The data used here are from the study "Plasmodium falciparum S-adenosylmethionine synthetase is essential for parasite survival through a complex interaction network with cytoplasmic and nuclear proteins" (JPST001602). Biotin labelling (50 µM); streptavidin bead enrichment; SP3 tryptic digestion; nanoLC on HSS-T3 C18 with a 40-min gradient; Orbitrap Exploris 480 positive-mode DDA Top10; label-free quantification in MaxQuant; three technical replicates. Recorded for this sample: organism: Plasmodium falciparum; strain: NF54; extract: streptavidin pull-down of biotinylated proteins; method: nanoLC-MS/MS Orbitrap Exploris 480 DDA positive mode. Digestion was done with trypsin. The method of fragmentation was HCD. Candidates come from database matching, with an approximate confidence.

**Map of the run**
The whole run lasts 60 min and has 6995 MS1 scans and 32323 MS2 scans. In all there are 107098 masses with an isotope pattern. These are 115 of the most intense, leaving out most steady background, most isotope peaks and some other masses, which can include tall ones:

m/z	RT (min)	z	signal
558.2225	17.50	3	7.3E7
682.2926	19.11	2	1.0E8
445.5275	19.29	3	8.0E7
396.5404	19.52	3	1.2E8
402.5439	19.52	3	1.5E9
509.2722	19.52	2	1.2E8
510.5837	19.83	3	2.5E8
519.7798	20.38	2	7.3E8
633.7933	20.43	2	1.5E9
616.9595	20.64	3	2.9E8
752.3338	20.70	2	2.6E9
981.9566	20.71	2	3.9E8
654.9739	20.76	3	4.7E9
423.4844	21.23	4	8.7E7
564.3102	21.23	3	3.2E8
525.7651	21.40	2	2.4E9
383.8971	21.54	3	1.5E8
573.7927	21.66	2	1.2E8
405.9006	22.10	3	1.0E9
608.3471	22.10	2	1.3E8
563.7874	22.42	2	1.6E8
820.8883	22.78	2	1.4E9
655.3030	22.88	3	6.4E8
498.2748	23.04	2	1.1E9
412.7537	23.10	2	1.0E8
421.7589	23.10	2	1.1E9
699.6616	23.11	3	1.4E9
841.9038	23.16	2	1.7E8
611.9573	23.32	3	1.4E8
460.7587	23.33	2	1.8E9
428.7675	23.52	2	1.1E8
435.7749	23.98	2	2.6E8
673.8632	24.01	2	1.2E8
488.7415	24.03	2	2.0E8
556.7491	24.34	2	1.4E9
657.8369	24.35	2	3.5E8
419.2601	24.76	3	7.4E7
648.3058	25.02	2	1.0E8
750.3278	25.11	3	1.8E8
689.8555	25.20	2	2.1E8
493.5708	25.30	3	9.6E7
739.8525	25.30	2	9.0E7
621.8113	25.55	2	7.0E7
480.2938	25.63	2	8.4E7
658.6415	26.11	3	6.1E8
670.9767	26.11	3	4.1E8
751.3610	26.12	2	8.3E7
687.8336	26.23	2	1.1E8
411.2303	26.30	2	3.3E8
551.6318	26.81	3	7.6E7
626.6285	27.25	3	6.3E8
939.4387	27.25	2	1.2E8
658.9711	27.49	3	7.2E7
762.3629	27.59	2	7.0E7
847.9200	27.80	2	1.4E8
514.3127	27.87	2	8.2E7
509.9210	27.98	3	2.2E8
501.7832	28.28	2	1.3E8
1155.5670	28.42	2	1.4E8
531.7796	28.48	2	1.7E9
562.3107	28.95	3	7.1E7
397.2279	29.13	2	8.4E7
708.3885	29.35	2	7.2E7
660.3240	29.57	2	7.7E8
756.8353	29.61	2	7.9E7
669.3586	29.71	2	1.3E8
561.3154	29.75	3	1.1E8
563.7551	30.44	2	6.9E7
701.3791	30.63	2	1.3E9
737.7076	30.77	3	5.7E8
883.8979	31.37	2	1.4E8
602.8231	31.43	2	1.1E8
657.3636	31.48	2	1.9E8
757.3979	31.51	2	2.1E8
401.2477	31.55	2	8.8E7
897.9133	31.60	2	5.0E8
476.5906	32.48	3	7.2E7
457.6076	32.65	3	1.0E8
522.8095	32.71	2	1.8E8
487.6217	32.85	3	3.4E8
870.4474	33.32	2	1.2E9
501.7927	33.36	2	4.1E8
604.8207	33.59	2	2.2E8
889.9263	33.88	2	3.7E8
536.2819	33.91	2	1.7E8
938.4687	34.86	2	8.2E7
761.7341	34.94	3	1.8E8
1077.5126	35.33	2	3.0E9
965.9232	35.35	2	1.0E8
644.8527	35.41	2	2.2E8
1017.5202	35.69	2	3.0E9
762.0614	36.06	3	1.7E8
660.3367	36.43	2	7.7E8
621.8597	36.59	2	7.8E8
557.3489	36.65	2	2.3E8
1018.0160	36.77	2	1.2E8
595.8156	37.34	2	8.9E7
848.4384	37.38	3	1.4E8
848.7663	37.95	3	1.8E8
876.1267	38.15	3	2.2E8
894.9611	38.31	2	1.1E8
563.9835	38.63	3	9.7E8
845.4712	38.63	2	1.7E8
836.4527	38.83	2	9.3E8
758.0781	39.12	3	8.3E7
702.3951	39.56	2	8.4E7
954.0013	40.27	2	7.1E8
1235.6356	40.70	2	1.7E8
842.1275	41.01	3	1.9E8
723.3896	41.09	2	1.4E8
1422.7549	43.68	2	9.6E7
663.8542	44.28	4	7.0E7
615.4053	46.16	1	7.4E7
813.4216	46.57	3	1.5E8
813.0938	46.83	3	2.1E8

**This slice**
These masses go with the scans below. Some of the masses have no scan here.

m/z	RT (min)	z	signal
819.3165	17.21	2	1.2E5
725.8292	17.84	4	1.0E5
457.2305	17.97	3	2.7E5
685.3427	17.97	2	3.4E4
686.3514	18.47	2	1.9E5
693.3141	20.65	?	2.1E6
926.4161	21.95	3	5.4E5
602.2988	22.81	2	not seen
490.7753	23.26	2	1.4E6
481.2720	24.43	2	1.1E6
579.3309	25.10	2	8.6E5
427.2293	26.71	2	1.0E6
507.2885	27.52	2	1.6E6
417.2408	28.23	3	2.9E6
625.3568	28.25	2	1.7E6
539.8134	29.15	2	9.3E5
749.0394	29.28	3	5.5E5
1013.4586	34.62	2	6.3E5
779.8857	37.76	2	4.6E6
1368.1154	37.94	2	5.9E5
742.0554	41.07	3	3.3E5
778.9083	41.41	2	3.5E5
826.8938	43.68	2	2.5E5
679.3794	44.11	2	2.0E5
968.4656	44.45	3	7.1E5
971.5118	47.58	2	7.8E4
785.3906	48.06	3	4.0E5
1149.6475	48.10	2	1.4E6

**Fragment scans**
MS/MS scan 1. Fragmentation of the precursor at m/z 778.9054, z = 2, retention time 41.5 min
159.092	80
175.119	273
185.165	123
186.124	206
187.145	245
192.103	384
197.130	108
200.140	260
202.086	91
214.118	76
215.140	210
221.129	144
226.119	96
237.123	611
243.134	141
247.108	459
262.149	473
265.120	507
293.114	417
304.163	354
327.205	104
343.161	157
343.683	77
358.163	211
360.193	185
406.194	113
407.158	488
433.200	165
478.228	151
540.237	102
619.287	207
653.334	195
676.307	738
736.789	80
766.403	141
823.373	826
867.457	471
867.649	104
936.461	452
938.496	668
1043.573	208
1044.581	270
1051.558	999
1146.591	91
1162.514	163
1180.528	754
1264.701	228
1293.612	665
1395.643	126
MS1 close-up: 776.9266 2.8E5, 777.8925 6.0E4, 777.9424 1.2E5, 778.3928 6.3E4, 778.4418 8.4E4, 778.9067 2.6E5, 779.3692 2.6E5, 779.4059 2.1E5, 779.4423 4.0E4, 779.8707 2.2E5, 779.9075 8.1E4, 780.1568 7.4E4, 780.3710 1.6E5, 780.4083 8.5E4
Assignments: y1 +R = 175.119; y2 +S = 262.149; y4 +YD = 540.237; y5 +L = 653.334; y6 +I = 766.403; y7 +T = 867.457; y8 +A = 938.496; y9 +L = 1051.558; y11 +NV = 1264.701; b2 +YE = 293.114; b3 +N = 407.158; a2 = 265.120; int NVL = 327.205; int ENV = 343.161
Peptide candidates:
  YENVLATILYDSR, very high
Likely interfering peptide: YTLEDLFGWEER [z=2] - y2 = 304.163; y4 = 619.287; y5 = 676.307; y6 = 823.373; y7 = 936.461; y9 = 1180.528; y10 = 1293.612

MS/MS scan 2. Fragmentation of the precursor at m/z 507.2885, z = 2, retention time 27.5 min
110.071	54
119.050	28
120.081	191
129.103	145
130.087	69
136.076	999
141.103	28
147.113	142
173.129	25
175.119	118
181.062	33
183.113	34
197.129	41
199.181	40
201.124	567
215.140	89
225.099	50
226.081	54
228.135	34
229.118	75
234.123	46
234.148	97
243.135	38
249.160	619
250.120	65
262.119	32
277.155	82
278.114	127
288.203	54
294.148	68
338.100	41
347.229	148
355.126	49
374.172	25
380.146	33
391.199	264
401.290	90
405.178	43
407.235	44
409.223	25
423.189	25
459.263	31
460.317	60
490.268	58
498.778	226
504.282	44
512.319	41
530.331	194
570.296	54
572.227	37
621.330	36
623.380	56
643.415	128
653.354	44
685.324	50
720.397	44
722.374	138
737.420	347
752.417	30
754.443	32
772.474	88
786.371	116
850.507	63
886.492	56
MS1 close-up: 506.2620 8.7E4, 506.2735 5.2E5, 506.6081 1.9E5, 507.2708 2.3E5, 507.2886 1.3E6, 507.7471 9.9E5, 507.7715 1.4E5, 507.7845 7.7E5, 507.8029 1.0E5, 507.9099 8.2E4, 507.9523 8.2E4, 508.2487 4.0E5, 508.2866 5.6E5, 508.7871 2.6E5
Assignments: y1 +K = 147.113; y2 +S = 234.148; y3 +L = 347.229; y4 +I = 460.317; y5 +Y = 623.380; y6 +N = 737.420; y7 +I = 850.507; b2 +YI = 277.155; b3 +N = 391.199; y1-H2O = 129.103; y1-NH3 = 130.087; y6-NH3 = 720.397; b3-NH3 = 374.172; a2 = 249.160; p-NH3++ = 498.778; int LS-CO = 173.129; int LS-H2O = 183.113; int LS = 201.124; int IN = 228.135; int NY-CO = 250.120; int NY = 278.114; int INYI = 504.282; Imm-Y = 136.076
Peptide candidates:
  YINYILSK, very high

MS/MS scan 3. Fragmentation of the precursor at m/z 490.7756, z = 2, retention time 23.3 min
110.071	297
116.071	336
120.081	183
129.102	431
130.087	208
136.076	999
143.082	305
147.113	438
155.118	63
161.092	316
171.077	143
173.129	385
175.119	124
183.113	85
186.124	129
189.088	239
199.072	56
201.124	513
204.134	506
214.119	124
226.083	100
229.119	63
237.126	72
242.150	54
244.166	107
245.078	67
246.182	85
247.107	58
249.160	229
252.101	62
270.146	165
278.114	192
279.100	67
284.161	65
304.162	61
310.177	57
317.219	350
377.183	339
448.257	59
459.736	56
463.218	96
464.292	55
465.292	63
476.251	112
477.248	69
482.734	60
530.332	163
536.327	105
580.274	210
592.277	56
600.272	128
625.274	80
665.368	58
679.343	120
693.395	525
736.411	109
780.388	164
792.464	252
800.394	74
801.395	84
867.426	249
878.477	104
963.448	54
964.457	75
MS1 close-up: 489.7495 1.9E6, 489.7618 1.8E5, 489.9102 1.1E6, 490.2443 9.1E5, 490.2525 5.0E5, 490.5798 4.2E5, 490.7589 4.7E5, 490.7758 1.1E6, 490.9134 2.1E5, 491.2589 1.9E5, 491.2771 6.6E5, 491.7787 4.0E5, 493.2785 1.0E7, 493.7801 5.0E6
Assignments: y1 +K = 147.113; y2 +G = 204.134; y3 +I = 317.219; y5 +NV = 530.332; y6 +Y = 693.395; y7 +V = 792.464; b2 +ST = 189.088; y1-H2O = 129.102; y1-NH3 = 130.087; y2-H2O = 186.124; b2-H2O = 171.077; b3-H2O = 270.146; a2 = 161.092; int VYN = 377.183; int VYNV = 476.251; Imm-Y = 136.076
Peptide candidates:
  STVYNVIGK, very high

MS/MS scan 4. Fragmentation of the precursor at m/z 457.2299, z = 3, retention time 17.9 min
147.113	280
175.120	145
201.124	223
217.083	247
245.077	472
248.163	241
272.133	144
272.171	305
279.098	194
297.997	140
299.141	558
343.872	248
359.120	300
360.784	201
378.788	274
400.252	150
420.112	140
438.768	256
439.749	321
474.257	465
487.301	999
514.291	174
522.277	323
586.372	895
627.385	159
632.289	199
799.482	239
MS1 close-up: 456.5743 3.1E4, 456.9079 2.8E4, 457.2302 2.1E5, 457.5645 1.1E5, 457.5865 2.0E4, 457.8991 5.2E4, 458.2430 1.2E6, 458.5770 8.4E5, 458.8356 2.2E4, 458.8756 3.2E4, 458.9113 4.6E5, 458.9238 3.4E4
Assignments: y1 +R = 175.120; y2 +P = 272.171; y4 +SK = 487.301; y5 +V = 586.372; y7 +NV = 799.482; y9++ +DE = 522.277; a2 = 299.141; int DE-CO = 217.083; int DE = 245.077; int YD = 279.098; int DEN = 359.120
Peptide candidates:
  YYDENVVSKPR, very high

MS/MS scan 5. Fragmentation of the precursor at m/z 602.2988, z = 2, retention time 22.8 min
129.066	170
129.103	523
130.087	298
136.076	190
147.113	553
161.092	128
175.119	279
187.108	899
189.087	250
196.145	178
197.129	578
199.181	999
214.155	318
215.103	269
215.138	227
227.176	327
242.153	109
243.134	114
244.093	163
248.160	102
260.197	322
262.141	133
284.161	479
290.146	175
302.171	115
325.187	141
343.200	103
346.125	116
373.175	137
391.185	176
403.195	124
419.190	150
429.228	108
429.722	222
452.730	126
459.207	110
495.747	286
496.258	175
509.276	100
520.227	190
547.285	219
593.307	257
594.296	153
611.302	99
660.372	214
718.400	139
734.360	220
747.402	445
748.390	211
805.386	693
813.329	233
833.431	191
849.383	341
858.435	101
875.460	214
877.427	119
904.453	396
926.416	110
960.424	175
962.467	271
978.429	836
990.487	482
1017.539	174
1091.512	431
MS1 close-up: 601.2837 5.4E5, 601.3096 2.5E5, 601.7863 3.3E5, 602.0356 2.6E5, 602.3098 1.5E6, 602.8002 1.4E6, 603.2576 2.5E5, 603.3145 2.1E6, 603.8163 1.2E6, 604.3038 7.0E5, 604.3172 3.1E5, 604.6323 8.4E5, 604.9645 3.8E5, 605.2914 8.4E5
Assignments: none made
Peptide candidates: no confident match

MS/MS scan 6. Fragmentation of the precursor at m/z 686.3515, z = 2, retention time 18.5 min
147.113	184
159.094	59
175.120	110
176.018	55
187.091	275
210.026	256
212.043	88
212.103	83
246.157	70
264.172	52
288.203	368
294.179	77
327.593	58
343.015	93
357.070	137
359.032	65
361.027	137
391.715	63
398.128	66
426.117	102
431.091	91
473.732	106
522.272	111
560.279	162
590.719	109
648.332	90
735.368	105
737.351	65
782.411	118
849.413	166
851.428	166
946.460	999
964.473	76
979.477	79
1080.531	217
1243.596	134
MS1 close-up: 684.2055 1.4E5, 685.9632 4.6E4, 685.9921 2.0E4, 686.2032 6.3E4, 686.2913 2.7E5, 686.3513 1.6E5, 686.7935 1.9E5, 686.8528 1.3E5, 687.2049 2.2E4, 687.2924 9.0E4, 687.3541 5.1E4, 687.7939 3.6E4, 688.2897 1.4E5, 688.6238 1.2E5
Assignments: y1 +K = 147.113; y2 +F = 294.179; y4 +NN = 522.272; y7 +SEI = 851.428; y8 +Q = 979.477; y9 +T = 1080.531; y10 +Y = 1243.596; b6 = 737.351; b8 +IN = 964.473; b8-H2O = 946.460; b8-H2O++ = 473.732; a2 = 264.172
Peptide candidates:
  KYTQSEINNFK, very high

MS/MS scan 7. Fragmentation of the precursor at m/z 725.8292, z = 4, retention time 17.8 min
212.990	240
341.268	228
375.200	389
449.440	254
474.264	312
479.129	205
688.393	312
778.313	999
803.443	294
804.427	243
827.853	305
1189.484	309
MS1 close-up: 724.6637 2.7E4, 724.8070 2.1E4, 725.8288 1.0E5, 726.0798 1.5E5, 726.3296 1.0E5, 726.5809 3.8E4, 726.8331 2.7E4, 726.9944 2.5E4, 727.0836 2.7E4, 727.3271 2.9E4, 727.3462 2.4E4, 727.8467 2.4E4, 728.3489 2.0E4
Assignments: y3 +NNK = 375.200; y4 +V = 474.264; y6 +TL = 688.393; b14++ = 778.313; b15++ +V = 827.853
Peptide candidates:
  NEDNKDLEHGSSNDVNNNTDTLVNNK, low

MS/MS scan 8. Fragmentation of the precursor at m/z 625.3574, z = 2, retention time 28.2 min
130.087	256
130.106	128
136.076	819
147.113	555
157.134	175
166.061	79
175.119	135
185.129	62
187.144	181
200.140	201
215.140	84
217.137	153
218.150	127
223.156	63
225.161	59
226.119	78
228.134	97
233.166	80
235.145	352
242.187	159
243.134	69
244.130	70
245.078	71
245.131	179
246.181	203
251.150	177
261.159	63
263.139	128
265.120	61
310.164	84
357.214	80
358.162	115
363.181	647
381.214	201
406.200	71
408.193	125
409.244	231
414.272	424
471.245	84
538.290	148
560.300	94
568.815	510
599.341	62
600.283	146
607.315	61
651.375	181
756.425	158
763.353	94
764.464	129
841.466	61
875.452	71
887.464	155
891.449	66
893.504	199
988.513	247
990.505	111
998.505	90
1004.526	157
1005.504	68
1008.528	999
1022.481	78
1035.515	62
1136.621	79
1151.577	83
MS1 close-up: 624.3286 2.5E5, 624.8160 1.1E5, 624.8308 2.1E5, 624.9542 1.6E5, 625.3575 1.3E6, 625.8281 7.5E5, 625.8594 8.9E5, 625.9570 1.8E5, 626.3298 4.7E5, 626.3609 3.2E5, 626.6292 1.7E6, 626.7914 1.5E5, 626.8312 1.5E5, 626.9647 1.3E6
Assignments: y1 +K = 147.113; y2 +V = 246.181; y3 +Y = 409.244; y4 +E = 538.290; y5 +L = 651.375; y6 +I = 764.464; y7 +E = 893.504; y8 +D = 1008.528; y9 +K = 1136.621; y9++ = 568.815; b2 +LK = 242.187; b3 +D = 357.214; b5 +EI = 599.341; b7 +LE = 841.466; b8 +Y = 1004.526; y1-NH3 = 130.087; y8-H2O = 990.505; y9-NH3++ = 560.300; b2-NH3 = 225.161; int EI-CO = 215.140; int EI = 243.134; int KD = 244.130; int DE = 245.078; int DEI = 358.162; int LEY = 406.200; int DEIL = 471.245; Imm-Y = 136.076
Peptide candidates:
  LKDEILEYVK, very high
Likely interfering peptide: VYTMNLDPAVK [z=2] - b2 = 263.139; y4 = 414.272; y7 = 756.425; y8 = 887.464; y9 = 988.513; y10 = 1151.577

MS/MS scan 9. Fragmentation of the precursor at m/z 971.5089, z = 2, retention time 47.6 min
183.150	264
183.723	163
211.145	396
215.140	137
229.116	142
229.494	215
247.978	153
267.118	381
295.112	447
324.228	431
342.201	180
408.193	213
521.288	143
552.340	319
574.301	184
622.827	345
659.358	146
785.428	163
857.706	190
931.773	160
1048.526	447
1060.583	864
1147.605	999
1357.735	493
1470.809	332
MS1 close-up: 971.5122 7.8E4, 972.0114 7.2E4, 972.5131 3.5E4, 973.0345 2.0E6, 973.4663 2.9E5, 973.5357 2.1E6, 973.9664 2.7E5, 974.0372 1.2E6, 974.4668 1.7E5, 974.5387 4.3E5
Assignments: y9 = 1060.583; b2 +YM = 295.112; b3 +L = 408.193; b4 +L = 521.288; a2 = 267.118; int LLD = 342.201
Peptide candidates:
  YMLLDFVPLTTC[Carbamidomethyl]LVEK, moderate

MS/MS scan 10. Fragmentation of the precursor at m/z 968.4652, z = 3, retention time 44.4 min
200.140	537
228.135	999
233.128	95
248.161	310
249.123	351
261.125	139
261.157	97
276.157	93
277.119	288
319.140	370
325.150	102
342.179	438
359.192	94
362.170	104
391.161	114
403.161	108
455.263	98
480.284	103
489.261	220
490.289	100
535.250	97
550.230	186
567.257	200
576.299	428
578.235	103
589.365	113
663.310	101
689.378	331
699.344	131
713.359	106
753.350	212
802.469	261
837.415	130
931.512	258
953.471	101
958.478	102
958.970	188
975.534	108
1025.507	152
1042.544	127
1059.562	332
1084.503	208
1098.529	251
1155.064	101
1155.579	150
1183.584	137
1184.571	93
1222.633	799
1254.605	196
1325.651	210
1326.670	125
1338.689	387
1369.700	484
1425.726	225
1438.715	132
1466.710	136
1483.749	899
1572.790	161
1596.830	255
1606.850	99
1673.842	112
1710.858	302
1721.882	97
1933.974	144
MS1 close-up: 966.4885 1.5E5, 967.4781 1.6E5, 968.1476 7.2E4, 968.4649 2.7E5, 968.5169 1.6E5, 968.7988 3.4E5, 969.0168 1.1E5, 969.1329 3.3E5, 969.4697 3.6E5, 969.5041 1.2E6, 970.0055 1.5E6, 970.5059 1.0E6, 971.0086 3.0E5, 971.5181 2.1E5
Assignments: y2 +TK = 248.161; y4 +LE = 490.289; y5 +V = 589.365; y9 = 975.534; y12 +PEH = 1338.689; y13 +S = 1425.726; y13++ = 713.359; y14 +F = 1572.790; y15 +T = 1673.842; y15++ = 837.415; y17 +PY = 1933.974; y19++ +FD = 1098.529; y20++ +I = 1155.064; b2 +FE = 277.119; b3 +N = 391.161; y3-H2O = 359.192; y17-H2O++ = 958.478; y17-NH3++ = 958.970; b5-NH3 = 578.235; a2 = 249.123; int NGF = 319.140; int PYT = 362.170
Peptide candidates:
  FENGFIFDPYTFSPEHTVADVLETK, very high

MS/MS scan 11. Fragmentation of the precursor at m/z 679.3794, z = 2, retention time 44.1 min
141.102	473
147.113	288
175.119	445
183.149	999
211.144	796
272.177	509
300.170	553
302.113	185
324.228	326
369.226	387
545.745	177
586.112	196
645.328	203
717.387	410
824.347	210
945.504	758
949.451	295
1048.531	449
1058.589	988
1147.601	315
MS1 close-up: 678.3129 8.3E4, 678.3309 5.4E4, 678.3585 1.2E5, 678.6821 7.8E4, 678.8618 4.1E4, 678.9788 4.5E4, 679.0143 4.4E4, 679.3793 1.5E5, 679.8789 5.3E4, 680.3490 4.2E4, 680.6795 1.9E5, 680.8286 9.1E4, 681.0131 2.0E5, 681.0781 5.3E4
Assignments: y1 +R = 175.119; y6 = 717.387; y8 +DI = 945.504; y9 +L = 1058.589; b2 +LW = 300.170; a2 = 272.177
Peptide candidates:
  LWLDILLNSDR, high

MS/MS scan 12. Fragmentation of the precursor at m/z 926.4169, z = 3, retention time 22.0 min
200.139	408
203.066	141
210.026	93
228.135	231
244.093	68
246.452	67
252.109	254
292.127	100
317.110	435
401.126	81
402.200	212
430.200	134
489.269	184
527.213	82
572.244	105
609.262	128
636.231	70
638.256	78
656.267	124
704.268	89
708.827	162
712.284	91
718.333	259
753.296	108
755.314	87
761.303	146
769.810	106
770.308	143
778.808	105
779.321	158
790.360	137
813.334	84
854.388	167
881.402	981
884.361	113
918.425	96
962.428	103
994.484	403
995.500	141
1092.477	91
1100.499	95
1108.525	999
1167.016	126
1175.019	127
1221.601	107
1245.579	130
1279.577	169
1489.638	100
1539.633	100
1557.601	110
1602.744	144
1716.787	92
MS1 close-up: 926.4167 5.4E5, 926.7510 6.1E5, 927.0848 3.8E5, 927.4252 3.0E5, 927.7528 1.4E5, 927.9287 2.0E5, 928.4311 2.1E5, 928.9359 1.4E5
Assignments: y4 = 489.269; y6 +ND = 718.333; y7 +Y = 881.402; y8 +I = 994.484; y9 +N = 1108.525; y10 +I = 1221.601; b2 +SD = 203.066; b3 +N = 317.110; b4 +I = 430.200; b14++ = 778.808; y22-NH3++ = 1279.577; b5-NH3 = 527.213; b12-NH3++ = 656.267; b14-H2O++ = 769.810; b14-NH3++ = 770.308; a4 = 402.200; int NI-CO = 200.139; int NI = 228.135; int NE = 244.093; int HN = 252.109
Peptide candidates:
  SDNINEESHNTSNNINIYNDENVK, high

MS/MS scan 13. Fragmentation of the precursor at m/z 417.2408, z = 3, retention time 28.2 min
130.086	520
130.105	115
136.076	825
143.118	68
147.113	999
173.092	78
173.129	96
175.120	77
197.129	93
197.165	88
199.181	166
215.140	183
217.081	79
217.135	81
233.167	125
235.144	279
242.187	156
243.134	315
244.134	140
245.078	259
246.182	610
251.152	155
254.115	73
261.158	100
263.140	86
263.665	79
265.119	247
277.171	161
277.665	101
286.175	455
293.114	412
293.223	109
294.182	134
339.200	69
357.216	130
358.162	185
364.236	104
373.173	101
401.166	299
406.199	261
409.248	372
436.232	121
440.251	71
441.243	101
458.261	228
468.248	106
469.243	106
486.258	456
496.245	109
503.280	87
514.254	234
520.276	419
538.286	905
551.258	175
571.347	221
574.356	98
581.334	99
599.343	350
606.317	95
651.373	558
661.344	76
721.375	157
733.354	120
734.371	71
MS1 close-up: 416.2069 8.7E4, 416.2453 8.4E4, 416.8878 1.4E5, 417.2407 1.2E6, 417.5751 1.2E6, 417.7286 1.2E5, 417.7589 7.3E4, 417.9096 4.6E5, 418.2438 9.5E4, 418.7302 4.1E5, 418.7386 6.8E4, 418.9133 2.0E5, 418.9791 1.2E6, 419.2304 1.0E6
Same neutral mass as scan 8, at another charge and at about the same time. Shared peaks include that scan's b2, b3, b5, y1, y2, y3, y4 and y5.
Assignments: y1 +K = 147.113; y2 +V = 246.182; y3 +Y = 409.248; y4 +E = 538.286; y5 +L = 651.373; b2 +LK = 242.187; b3 +D = 357.216; b4 +E = 486.258; b5 +I = 599.343; y1-NH3 = 130.086; y4-H2O = 520.276; b3-H2O = 339.200; b4-H2O = 468.248; b5-H2O = 581.334; a4 = 458.261; a5 = 571.347; int EI-CO = 215.140; int DE-CO = 217.081; int YV-CO = 235.144; int EI = 243.134; int DE = 245.078; int YV = 263.140; int EY-CO = 265.119; int EY = 293.114; int DEI = 358.162; int KDE = 373.173; int LEY = 406.199; Imm-Y = 136.076
Peptide candidates:
  LKDEILEYVK, very high

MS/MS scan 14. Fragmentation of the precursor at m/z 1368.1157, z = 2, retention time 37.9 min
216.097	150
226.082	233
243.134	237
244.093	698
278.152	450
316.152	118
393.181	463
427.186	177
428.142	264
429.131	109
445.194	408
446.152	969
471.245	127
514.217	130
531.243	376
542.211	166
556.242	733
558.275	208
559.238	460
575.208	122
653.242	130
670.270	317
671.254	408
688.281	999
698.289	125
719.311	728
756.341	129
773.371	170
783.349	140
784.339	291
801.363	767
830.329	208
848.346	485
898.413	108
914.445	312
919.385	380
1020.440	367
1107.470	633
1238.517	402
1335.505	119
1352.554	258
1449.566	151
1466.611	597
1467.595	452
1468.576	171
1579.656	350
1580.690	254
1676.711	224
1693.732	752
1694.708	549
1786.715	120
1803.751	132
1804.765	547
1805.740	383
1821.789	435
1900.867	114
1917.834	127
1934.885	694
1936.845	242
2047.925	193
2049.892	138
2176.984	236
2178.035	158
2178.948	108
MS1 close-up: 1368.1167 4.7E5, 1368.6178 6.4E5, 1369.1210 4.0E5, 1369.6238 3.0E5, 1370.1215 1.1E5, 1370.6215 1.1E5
Assignments: y2 +MK = 278.152; y3 +D = 393.181; y4 +Y = 556.242; y5 +Y = 719.311; y6 +E = 848.346; y7 +A = 919.385; y8 +T = 1020.440; y9 +S = 1107.470; y10 +M = 1238.517; y11 +N = 1352.554; y12 +N = 1466.611; y13 +L = 1579.656; y14 +N = 1693.732; y15 +Q = 1821.789; y16 +I = 1934.885; y17 +I = 2047.925; y18 +E = 2176.984; b2 +NE = 244.093; b4 +SD = 446.152; b5 +I = 559.238; b6 +E = 688.281; b7 +I = 801.363; b8 +I = 914.445; y6-H2O = 830.329; y11-NH3 = 1335.505; y12-NH3 = 1449.566; y14-NH3 = 1676.711; y15-H2O = 1803.751; y15-NH3 = 1804.765; y16-NH3 = 1917.834; b2-H2O = 226.082; b4-H2O = 428.142; b4-NH3 = 429.131; b5-NH3 = 542.211; b6-H2O = 670.270; b6-NH3 = 671.254; b7-H2O = 783.349; b7-NH3 = 784.339; a2 = 216.097; a5 = 531.243; a7 = 773.371; int IE = 243.134; int SDI = 316.152; int ESDI = 445.194; int DIEI = 471.245
Peptide candidates:
  NESDIEIIQNLNNMSTAEYYDMK, very high

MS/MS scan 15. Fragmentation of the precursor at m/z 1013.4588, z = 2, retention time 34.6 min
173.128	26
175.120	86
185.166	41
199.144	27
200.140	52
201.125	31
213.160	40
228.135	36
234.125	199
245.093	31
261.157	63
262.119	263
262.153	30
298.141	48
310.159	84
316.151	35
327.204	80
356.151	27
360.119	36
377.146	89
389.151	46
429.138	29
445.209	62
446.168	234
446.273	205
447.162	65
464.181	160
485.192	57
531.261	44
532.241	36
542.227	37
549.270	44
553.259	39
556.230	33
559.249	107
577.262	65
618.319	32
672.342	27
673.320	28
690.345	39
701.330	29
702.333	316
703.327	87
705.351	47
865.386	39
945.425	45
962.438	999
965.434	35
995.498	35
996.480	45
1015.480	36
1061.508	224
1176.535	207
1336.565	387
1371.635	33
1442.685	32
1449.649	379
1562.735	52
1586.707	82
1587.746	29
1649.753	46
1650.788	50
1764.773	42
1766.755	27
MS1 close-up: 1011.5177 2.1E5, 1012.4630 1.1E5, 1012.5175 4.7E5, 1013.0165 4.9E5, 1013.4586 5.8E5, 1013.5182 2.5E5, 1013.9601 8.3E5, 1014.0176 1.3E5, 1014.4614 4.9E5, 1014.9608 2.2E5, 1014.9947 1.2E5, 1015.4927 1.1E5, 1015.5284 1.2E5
Assignments: y1 +R = 175.120; y4 +GTL = 446.273; y6 +GD = 618.319; y7 +S = 705.351; y8 +C[Carbamidomethyl] = 865.386; y9 +P = 962.438; y10 +V = 1061.508; y10++ = 531.261; y11 +D = 1176.535; y12 +C[Carbamidomethyl] = 1336.565; y13 +L = 1449.649; y14 +I = 1562.735; y15 +S = 1649.753; b2 +NF = 262.119; b3 +D = 377.146; b4 +S = 464.181; b5 +I = 577.262; b6 +L = 690.345; b2-NH3 = 245.093; b3-NH3 = 360.119; b4-H2O = 446.168; b5-H2O = 559.249; b6-H2O = 672.342; b6-NH3 = 673.320; a2 = 234.125; a5 = 549.270; int SI-CO = 173.128; int SI = 201.125; int DSI-H2O = 298.141; int DSI = 316.151; int LC[Carbamidomethyl]D = 389.151
Peptide candidates:
  NFDSILC[Carbamidomethyl]DVPC[Carbamidomethyl]SGDGTLR, very high

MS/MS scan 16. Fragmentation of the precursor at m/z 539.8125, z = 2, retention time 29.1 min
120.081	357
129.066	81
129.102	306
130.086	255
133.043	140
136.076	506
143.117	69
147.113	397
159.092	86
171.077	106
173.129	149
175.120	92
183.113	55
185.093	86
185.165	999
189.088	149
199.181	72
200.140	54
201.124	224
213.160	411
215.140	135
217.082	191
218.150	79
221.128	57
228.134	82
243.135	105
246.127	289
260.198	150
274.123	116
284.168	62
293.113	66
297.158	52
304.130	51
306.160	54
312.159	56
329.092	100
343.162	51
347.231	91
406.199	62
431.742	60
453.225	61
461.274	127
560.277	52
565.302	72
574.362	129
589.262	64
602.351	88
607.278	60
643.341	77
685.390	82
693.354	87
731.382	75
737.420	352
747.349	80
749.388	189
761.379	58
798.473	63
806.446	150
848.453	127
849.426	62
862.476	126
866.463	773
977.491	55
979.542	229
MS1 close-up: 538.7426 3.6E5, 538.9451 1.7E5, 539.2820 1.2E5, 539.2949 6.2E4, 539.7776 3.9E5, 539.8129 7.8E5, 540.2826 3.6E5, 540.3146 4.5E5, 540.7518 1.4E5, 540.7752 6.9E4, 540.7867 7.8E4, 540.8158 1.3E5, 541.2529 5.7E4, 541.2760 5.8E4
Assignments: y1 +K = 147.113; y2 +I = 260.198; y3 +S = 347.231; y4 +N = 461.274; y5 +L = 574.362; y6 +Y = 737.420; y7 +E = 866.463; y8 +L = 979.542; b2 +VL = 213.160; y1-H2O = 129.102; y1-NH3 = 130.086; y7-H2O = 848.453; y7-NH3 = 849.426; a2 = 185.165; int SI-CO = 173.129; int SI-H2O = 183.113; int LN-CO = 200.140; int SI = 201.124; int LE-CO = 215.140; int LN = 228.134; int LE = 243.135; int EY = 293.113; int LEY = 406.199; Imm-Y = 136.076
Peptide candidates:
  VLEYLNSIK, very high

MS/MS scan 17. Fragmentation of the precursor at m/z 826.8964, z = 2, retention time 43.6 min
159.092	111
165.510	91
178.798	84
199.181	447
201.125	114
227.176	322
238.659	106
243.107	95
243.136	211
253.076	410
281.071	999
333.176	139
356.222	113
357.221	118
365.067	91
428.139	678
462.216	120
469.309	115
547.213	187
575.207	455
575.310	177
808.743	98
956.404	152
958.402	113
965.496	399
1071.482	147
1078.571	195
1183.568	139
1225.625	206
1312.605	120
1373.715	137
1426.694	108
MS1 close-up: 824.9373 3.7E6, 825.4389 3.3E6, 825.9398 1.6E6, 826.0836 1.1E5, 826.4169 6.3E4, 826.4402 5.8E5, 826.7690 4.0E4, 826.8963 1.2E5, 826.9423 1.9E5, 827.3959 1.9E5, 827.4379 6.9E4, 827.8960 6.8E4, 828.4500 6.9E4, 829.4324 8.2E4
Assignments: y3 +GEK = 333.176; y4 +E = 462.216; y5 +L = 575.310; y8 +YNI = 965.496; y9 +I = 1078.571; y10 +F = 1225.625; b2 +C[Pyro-carbamidomethyl]H = 281.071; b3 +F = 428.139; b4 +F = 575.207; a2 = 253.076; a4 = 547.213; int IL-CO = 199.181; int IL = 227.176; int LE = 243.136
Peptide candidates:
  C[Pyro-carbamidomethyl]HFFIYNILEGEK, moderate

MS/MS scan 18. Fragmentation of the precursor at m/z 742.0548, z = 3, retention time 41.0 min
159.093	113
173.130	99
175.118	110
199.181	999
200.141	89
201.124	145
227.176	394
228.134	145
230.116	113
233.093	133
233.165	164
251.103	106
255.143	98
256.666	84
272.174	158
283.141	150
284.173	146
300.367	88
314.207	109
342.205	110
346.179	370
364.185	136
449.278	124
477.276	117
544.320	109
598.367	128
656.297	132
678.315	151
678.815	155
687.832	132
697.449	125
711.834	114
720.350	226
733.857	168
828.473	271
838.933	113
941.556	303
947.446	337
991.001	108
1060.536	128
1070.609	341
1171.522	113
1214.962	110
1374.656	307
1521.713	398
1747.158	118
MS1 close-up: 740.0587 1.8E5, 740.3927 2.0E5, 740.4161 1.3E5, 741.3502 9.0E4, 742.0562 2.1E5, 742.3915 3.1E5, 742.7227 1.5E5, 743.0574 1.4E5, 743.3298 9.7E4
Assignments: y2 +HK = 284.173; y7 = 947.446; y8 +I = 1060.536; y11 +GEQ = 1374.656; y11++ = 687.832; y12 +F = 1521.713; b2 +II = 227.176; b4 +YS = 477.276; a2 = 199.181; a4 = 449.278; int SLI = 314.207
Peptide candidates:
  IIYSLIFGEQINEC[Carbamidomethyl]FLHK, high

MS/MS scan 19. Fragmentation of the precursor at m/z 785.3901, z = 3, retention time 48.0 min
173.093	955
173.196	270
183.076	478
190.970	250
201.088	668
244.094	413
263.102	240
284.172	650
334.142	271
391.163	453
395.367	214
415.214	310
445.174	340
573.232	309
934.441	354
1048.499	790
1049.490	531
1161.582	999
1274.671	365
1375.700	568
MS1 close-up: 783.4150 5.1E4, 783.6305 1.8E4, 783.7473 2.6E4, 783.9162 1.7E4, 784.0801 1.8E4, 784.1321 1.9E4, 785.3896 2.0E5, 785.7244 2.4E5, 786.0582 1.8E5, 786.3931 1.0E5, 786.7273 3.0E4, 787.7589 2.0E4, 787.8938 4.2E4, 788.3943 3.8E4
Assignments: y2 +HK = 284.172; y3 +M = 415.214; y7 = 934.441; y8 +N = 1048.499; y9 +L = 1161.582; y10 +L = 1274.671; y11 +T = 1375.700; b2 +EA = 201.088; b2-H2O = 183.076; b4-H2O = 445.174; b5-H2O = 573.232; a2 = 173.093; int DQ = 244.094; int FD = 263.102; int AFD = 334.142; int FDQ = 391.163
Peptide candidates:
  EAFDQFLQTLLNNYEIMHK, high

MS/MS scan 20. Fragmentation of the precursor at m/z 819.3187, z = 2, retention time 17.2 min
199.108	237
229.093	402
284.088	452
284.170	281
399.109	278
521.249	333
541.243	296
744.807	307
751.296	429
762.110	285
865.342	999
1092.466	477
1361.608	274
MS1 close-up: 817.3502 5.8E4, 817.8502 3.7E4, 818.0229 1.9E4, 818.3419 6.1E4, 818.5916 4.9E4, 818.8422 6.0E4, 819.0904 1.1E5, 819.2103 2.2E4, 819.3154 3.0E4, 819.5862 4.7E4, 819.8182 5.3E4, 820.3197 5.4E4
Assignments: y6 = 751.296; y7 +N = 865.342; y9 +NI = 1092.466; b3-H2O = 284.088; b4-H2O = 399.109
Peptide candidates:
  EGDDENINDDMNEK, low

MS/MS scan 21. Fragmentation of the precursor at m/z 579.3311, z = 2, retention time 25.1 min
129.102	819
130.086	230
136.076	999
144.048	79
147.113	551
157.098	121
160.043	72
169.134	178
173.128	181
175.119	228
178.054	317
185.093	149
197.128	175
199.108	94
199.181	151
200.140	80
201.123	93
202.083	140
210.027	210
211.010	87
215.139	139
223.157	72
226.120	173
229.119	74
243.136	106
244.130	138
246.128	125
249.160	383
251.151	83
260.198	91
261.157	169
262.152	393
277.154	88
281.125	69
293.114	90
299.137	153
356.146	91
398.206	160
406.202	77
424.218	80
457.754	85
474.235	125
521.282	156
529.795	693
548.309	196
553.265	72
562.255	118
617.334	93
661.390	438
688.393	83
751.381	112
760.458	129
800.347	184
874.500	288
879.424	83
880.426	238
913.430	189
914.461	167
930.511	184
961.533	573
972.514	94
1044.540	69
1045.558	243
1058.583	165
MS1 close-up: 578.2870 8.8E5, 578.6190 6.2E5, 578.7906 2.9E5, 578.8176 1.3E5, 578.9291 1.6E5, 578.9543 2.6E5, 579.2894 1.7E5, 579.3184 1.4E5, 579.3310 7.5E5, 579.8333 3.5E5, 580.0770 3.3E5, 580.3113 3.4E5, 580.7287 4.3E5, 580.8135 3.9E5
Assignments: y1 +K = 147.113; y2 +L = 260.198; y5 +SNS = 548.309; y6 +L = 661.390; y7 +V = 760.458; y8 +N = 874.500; y9 +S = 961.533; y10 +P = 1058.583; y10++ = 529.795; b2 +VP = 197.128; b4 +SN = 398.206; y1-H2O = 129.102; y1-NH3 = 130.086; y10-NH3++ = 521.282; a2 = 169.134; int PSN-H2O = 281.125; int PSN = 299.137
Peptide candidates:
  VPSNVLSNSLK, very high

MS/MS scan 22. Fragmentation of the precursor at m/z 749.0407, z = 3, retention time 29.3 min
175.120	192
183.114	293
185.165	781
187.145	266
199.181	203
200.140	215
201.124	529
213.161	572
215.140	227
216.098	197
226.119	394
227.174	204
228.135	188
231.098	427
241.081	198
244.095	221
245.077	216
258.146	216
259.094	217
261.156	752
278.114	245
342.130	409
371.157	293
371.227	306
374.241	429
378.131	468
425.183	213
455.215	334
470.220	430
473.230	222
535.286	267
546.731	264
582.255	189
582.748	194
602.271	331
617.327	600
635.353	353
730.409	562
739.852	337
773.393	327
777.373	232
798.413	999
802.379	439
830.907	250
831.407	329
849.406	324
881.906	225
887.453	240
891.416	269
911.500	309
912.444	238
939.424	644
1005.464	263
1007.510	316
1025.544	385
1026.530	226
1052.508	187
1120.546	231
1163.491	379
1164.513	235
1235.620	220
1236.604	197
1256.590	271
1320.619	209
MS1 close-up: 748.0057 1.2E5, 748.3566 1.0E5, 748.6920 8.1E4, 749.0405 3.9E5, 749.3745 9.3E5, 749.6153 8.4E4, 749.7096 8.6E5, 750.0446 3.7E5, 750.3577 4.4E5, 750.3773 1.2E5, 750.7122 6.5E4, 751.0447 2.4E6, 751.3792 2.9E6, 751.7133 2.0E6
Assignments: y2 +NK = 261.156; y3 +I = 374.241; y5 +NF = 635.353; y6 +Y = 798.413; y7 +I = 911.500; y8 +N = 1025.544; b3 +KLE = 371.227; b6 +ENY = 777.373; b7 +N = 891.416; b8 +N = 1005.464; b10-NH3++ = 602.271; int YNF = 425.183
Peptide candidates:
  KLEENYNNNTNIYNFINK, high

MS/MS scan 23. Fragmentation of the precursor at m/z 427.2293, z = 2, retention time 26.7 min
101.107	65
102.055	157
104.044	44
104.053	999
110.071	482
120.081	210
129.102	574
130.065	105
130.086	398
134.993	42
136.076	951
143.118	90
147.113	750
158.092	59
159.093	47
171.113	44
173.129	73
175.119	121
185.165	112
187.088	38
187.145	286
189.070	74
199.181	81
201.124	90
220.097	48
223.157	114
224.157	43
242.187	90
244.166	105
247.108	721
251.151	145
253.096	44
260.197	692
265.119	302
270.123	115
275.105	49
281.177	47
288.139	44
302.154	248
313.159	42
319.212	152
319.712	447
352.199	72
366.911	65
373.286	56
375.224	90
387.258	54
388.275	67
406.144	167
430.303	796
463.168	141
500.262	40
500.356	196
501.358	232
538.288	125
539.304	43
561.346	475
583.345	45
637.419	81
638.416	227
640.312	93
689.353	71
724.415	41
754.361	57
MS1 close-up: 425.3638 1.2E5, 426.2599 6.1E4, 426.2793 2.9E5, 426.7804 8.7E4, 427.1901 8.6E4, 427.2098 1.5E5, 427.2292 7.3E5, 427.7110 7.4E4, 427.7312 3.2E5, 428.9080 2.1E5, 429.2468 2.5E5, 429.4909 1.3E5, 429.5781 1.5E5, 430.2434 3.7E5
Assignments: y1 +K = 147.113; y2 +I = 260.197; y3 +L = 373.286; y4 +G = 430.303; y5 +M = 561.346; y5++ = 281.177; y6 +Y = 724.415; y1-H2O = 129.102; y1-NH3 = 130.086; y2-H2O = 242.187; b2-H2O = 275.105; b3-H2O = 406.144; b4-H2O = 463.168; a1 = 102.055; a2 = 265.119; int GL-CO = 143.118; int GL = 171.113; int MG = 189.070; int MGL = 302.154; Imm-K = 101.107; Imm-M = 104.053; Imm-Y = 136.076
Peptide candidates:
  EYMGLIK, very high

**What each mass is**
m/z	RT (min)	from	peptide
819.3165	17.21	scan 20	EGDDENINDDMNEK (uncertain)
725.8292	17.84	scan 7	NEDNKDLEHGSSNDVNNNTDTLVNNK (uncertain)
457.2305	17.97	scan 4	YYDENVVSKPR
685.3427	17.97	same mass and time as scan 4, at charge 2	YYDENVVSKPR
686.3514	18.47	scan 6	KYTQSEINNFK
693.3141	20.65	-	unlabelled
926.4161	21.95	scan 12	SDNINEESHNTSNNINIYNDENVK
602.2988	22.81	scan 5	unlabelled
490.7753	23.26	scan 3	STVYNVIGK
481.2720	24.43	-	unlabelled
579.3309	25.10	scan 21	VPSNVLSNSLK
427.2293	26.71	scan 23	EYMGLIK
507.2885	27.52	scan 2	YINYILSK
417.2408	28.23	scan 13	LKDEILEYVK
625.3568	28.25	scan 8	LKDEILEYVK
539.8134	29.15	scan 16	VLEYLNSIK
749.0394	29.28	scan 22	KLEENYNNNTNIYNFINK
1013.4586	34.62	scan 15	NFDSILC[Carbamidomethyl]DVPC[Carbamidomethyl]SGDGTLR
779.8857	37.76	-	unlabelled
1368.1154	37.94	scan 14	NESDIEIIQNLNNMSTAEYYDMK
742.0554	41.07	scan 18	IIYSLIFGEQINEC[Carbamidomethyl]FLHK
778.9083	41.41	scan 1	YENVLATILYDSR
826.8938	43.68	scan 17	C[Pyro-carbamidomethyl]HFFIYNILEGEK (uncertain)
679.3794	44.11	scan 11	LWLDILLNSDR
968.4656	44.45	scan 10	FENGFIFDPYTFSPEHTVADVLETK
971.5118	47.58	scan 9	YMLLDFVPLTTC[Carbamidomethyl]LVEK (uncertain)
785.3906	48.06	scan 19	EAFDQFLQTLLNNYEIMHK
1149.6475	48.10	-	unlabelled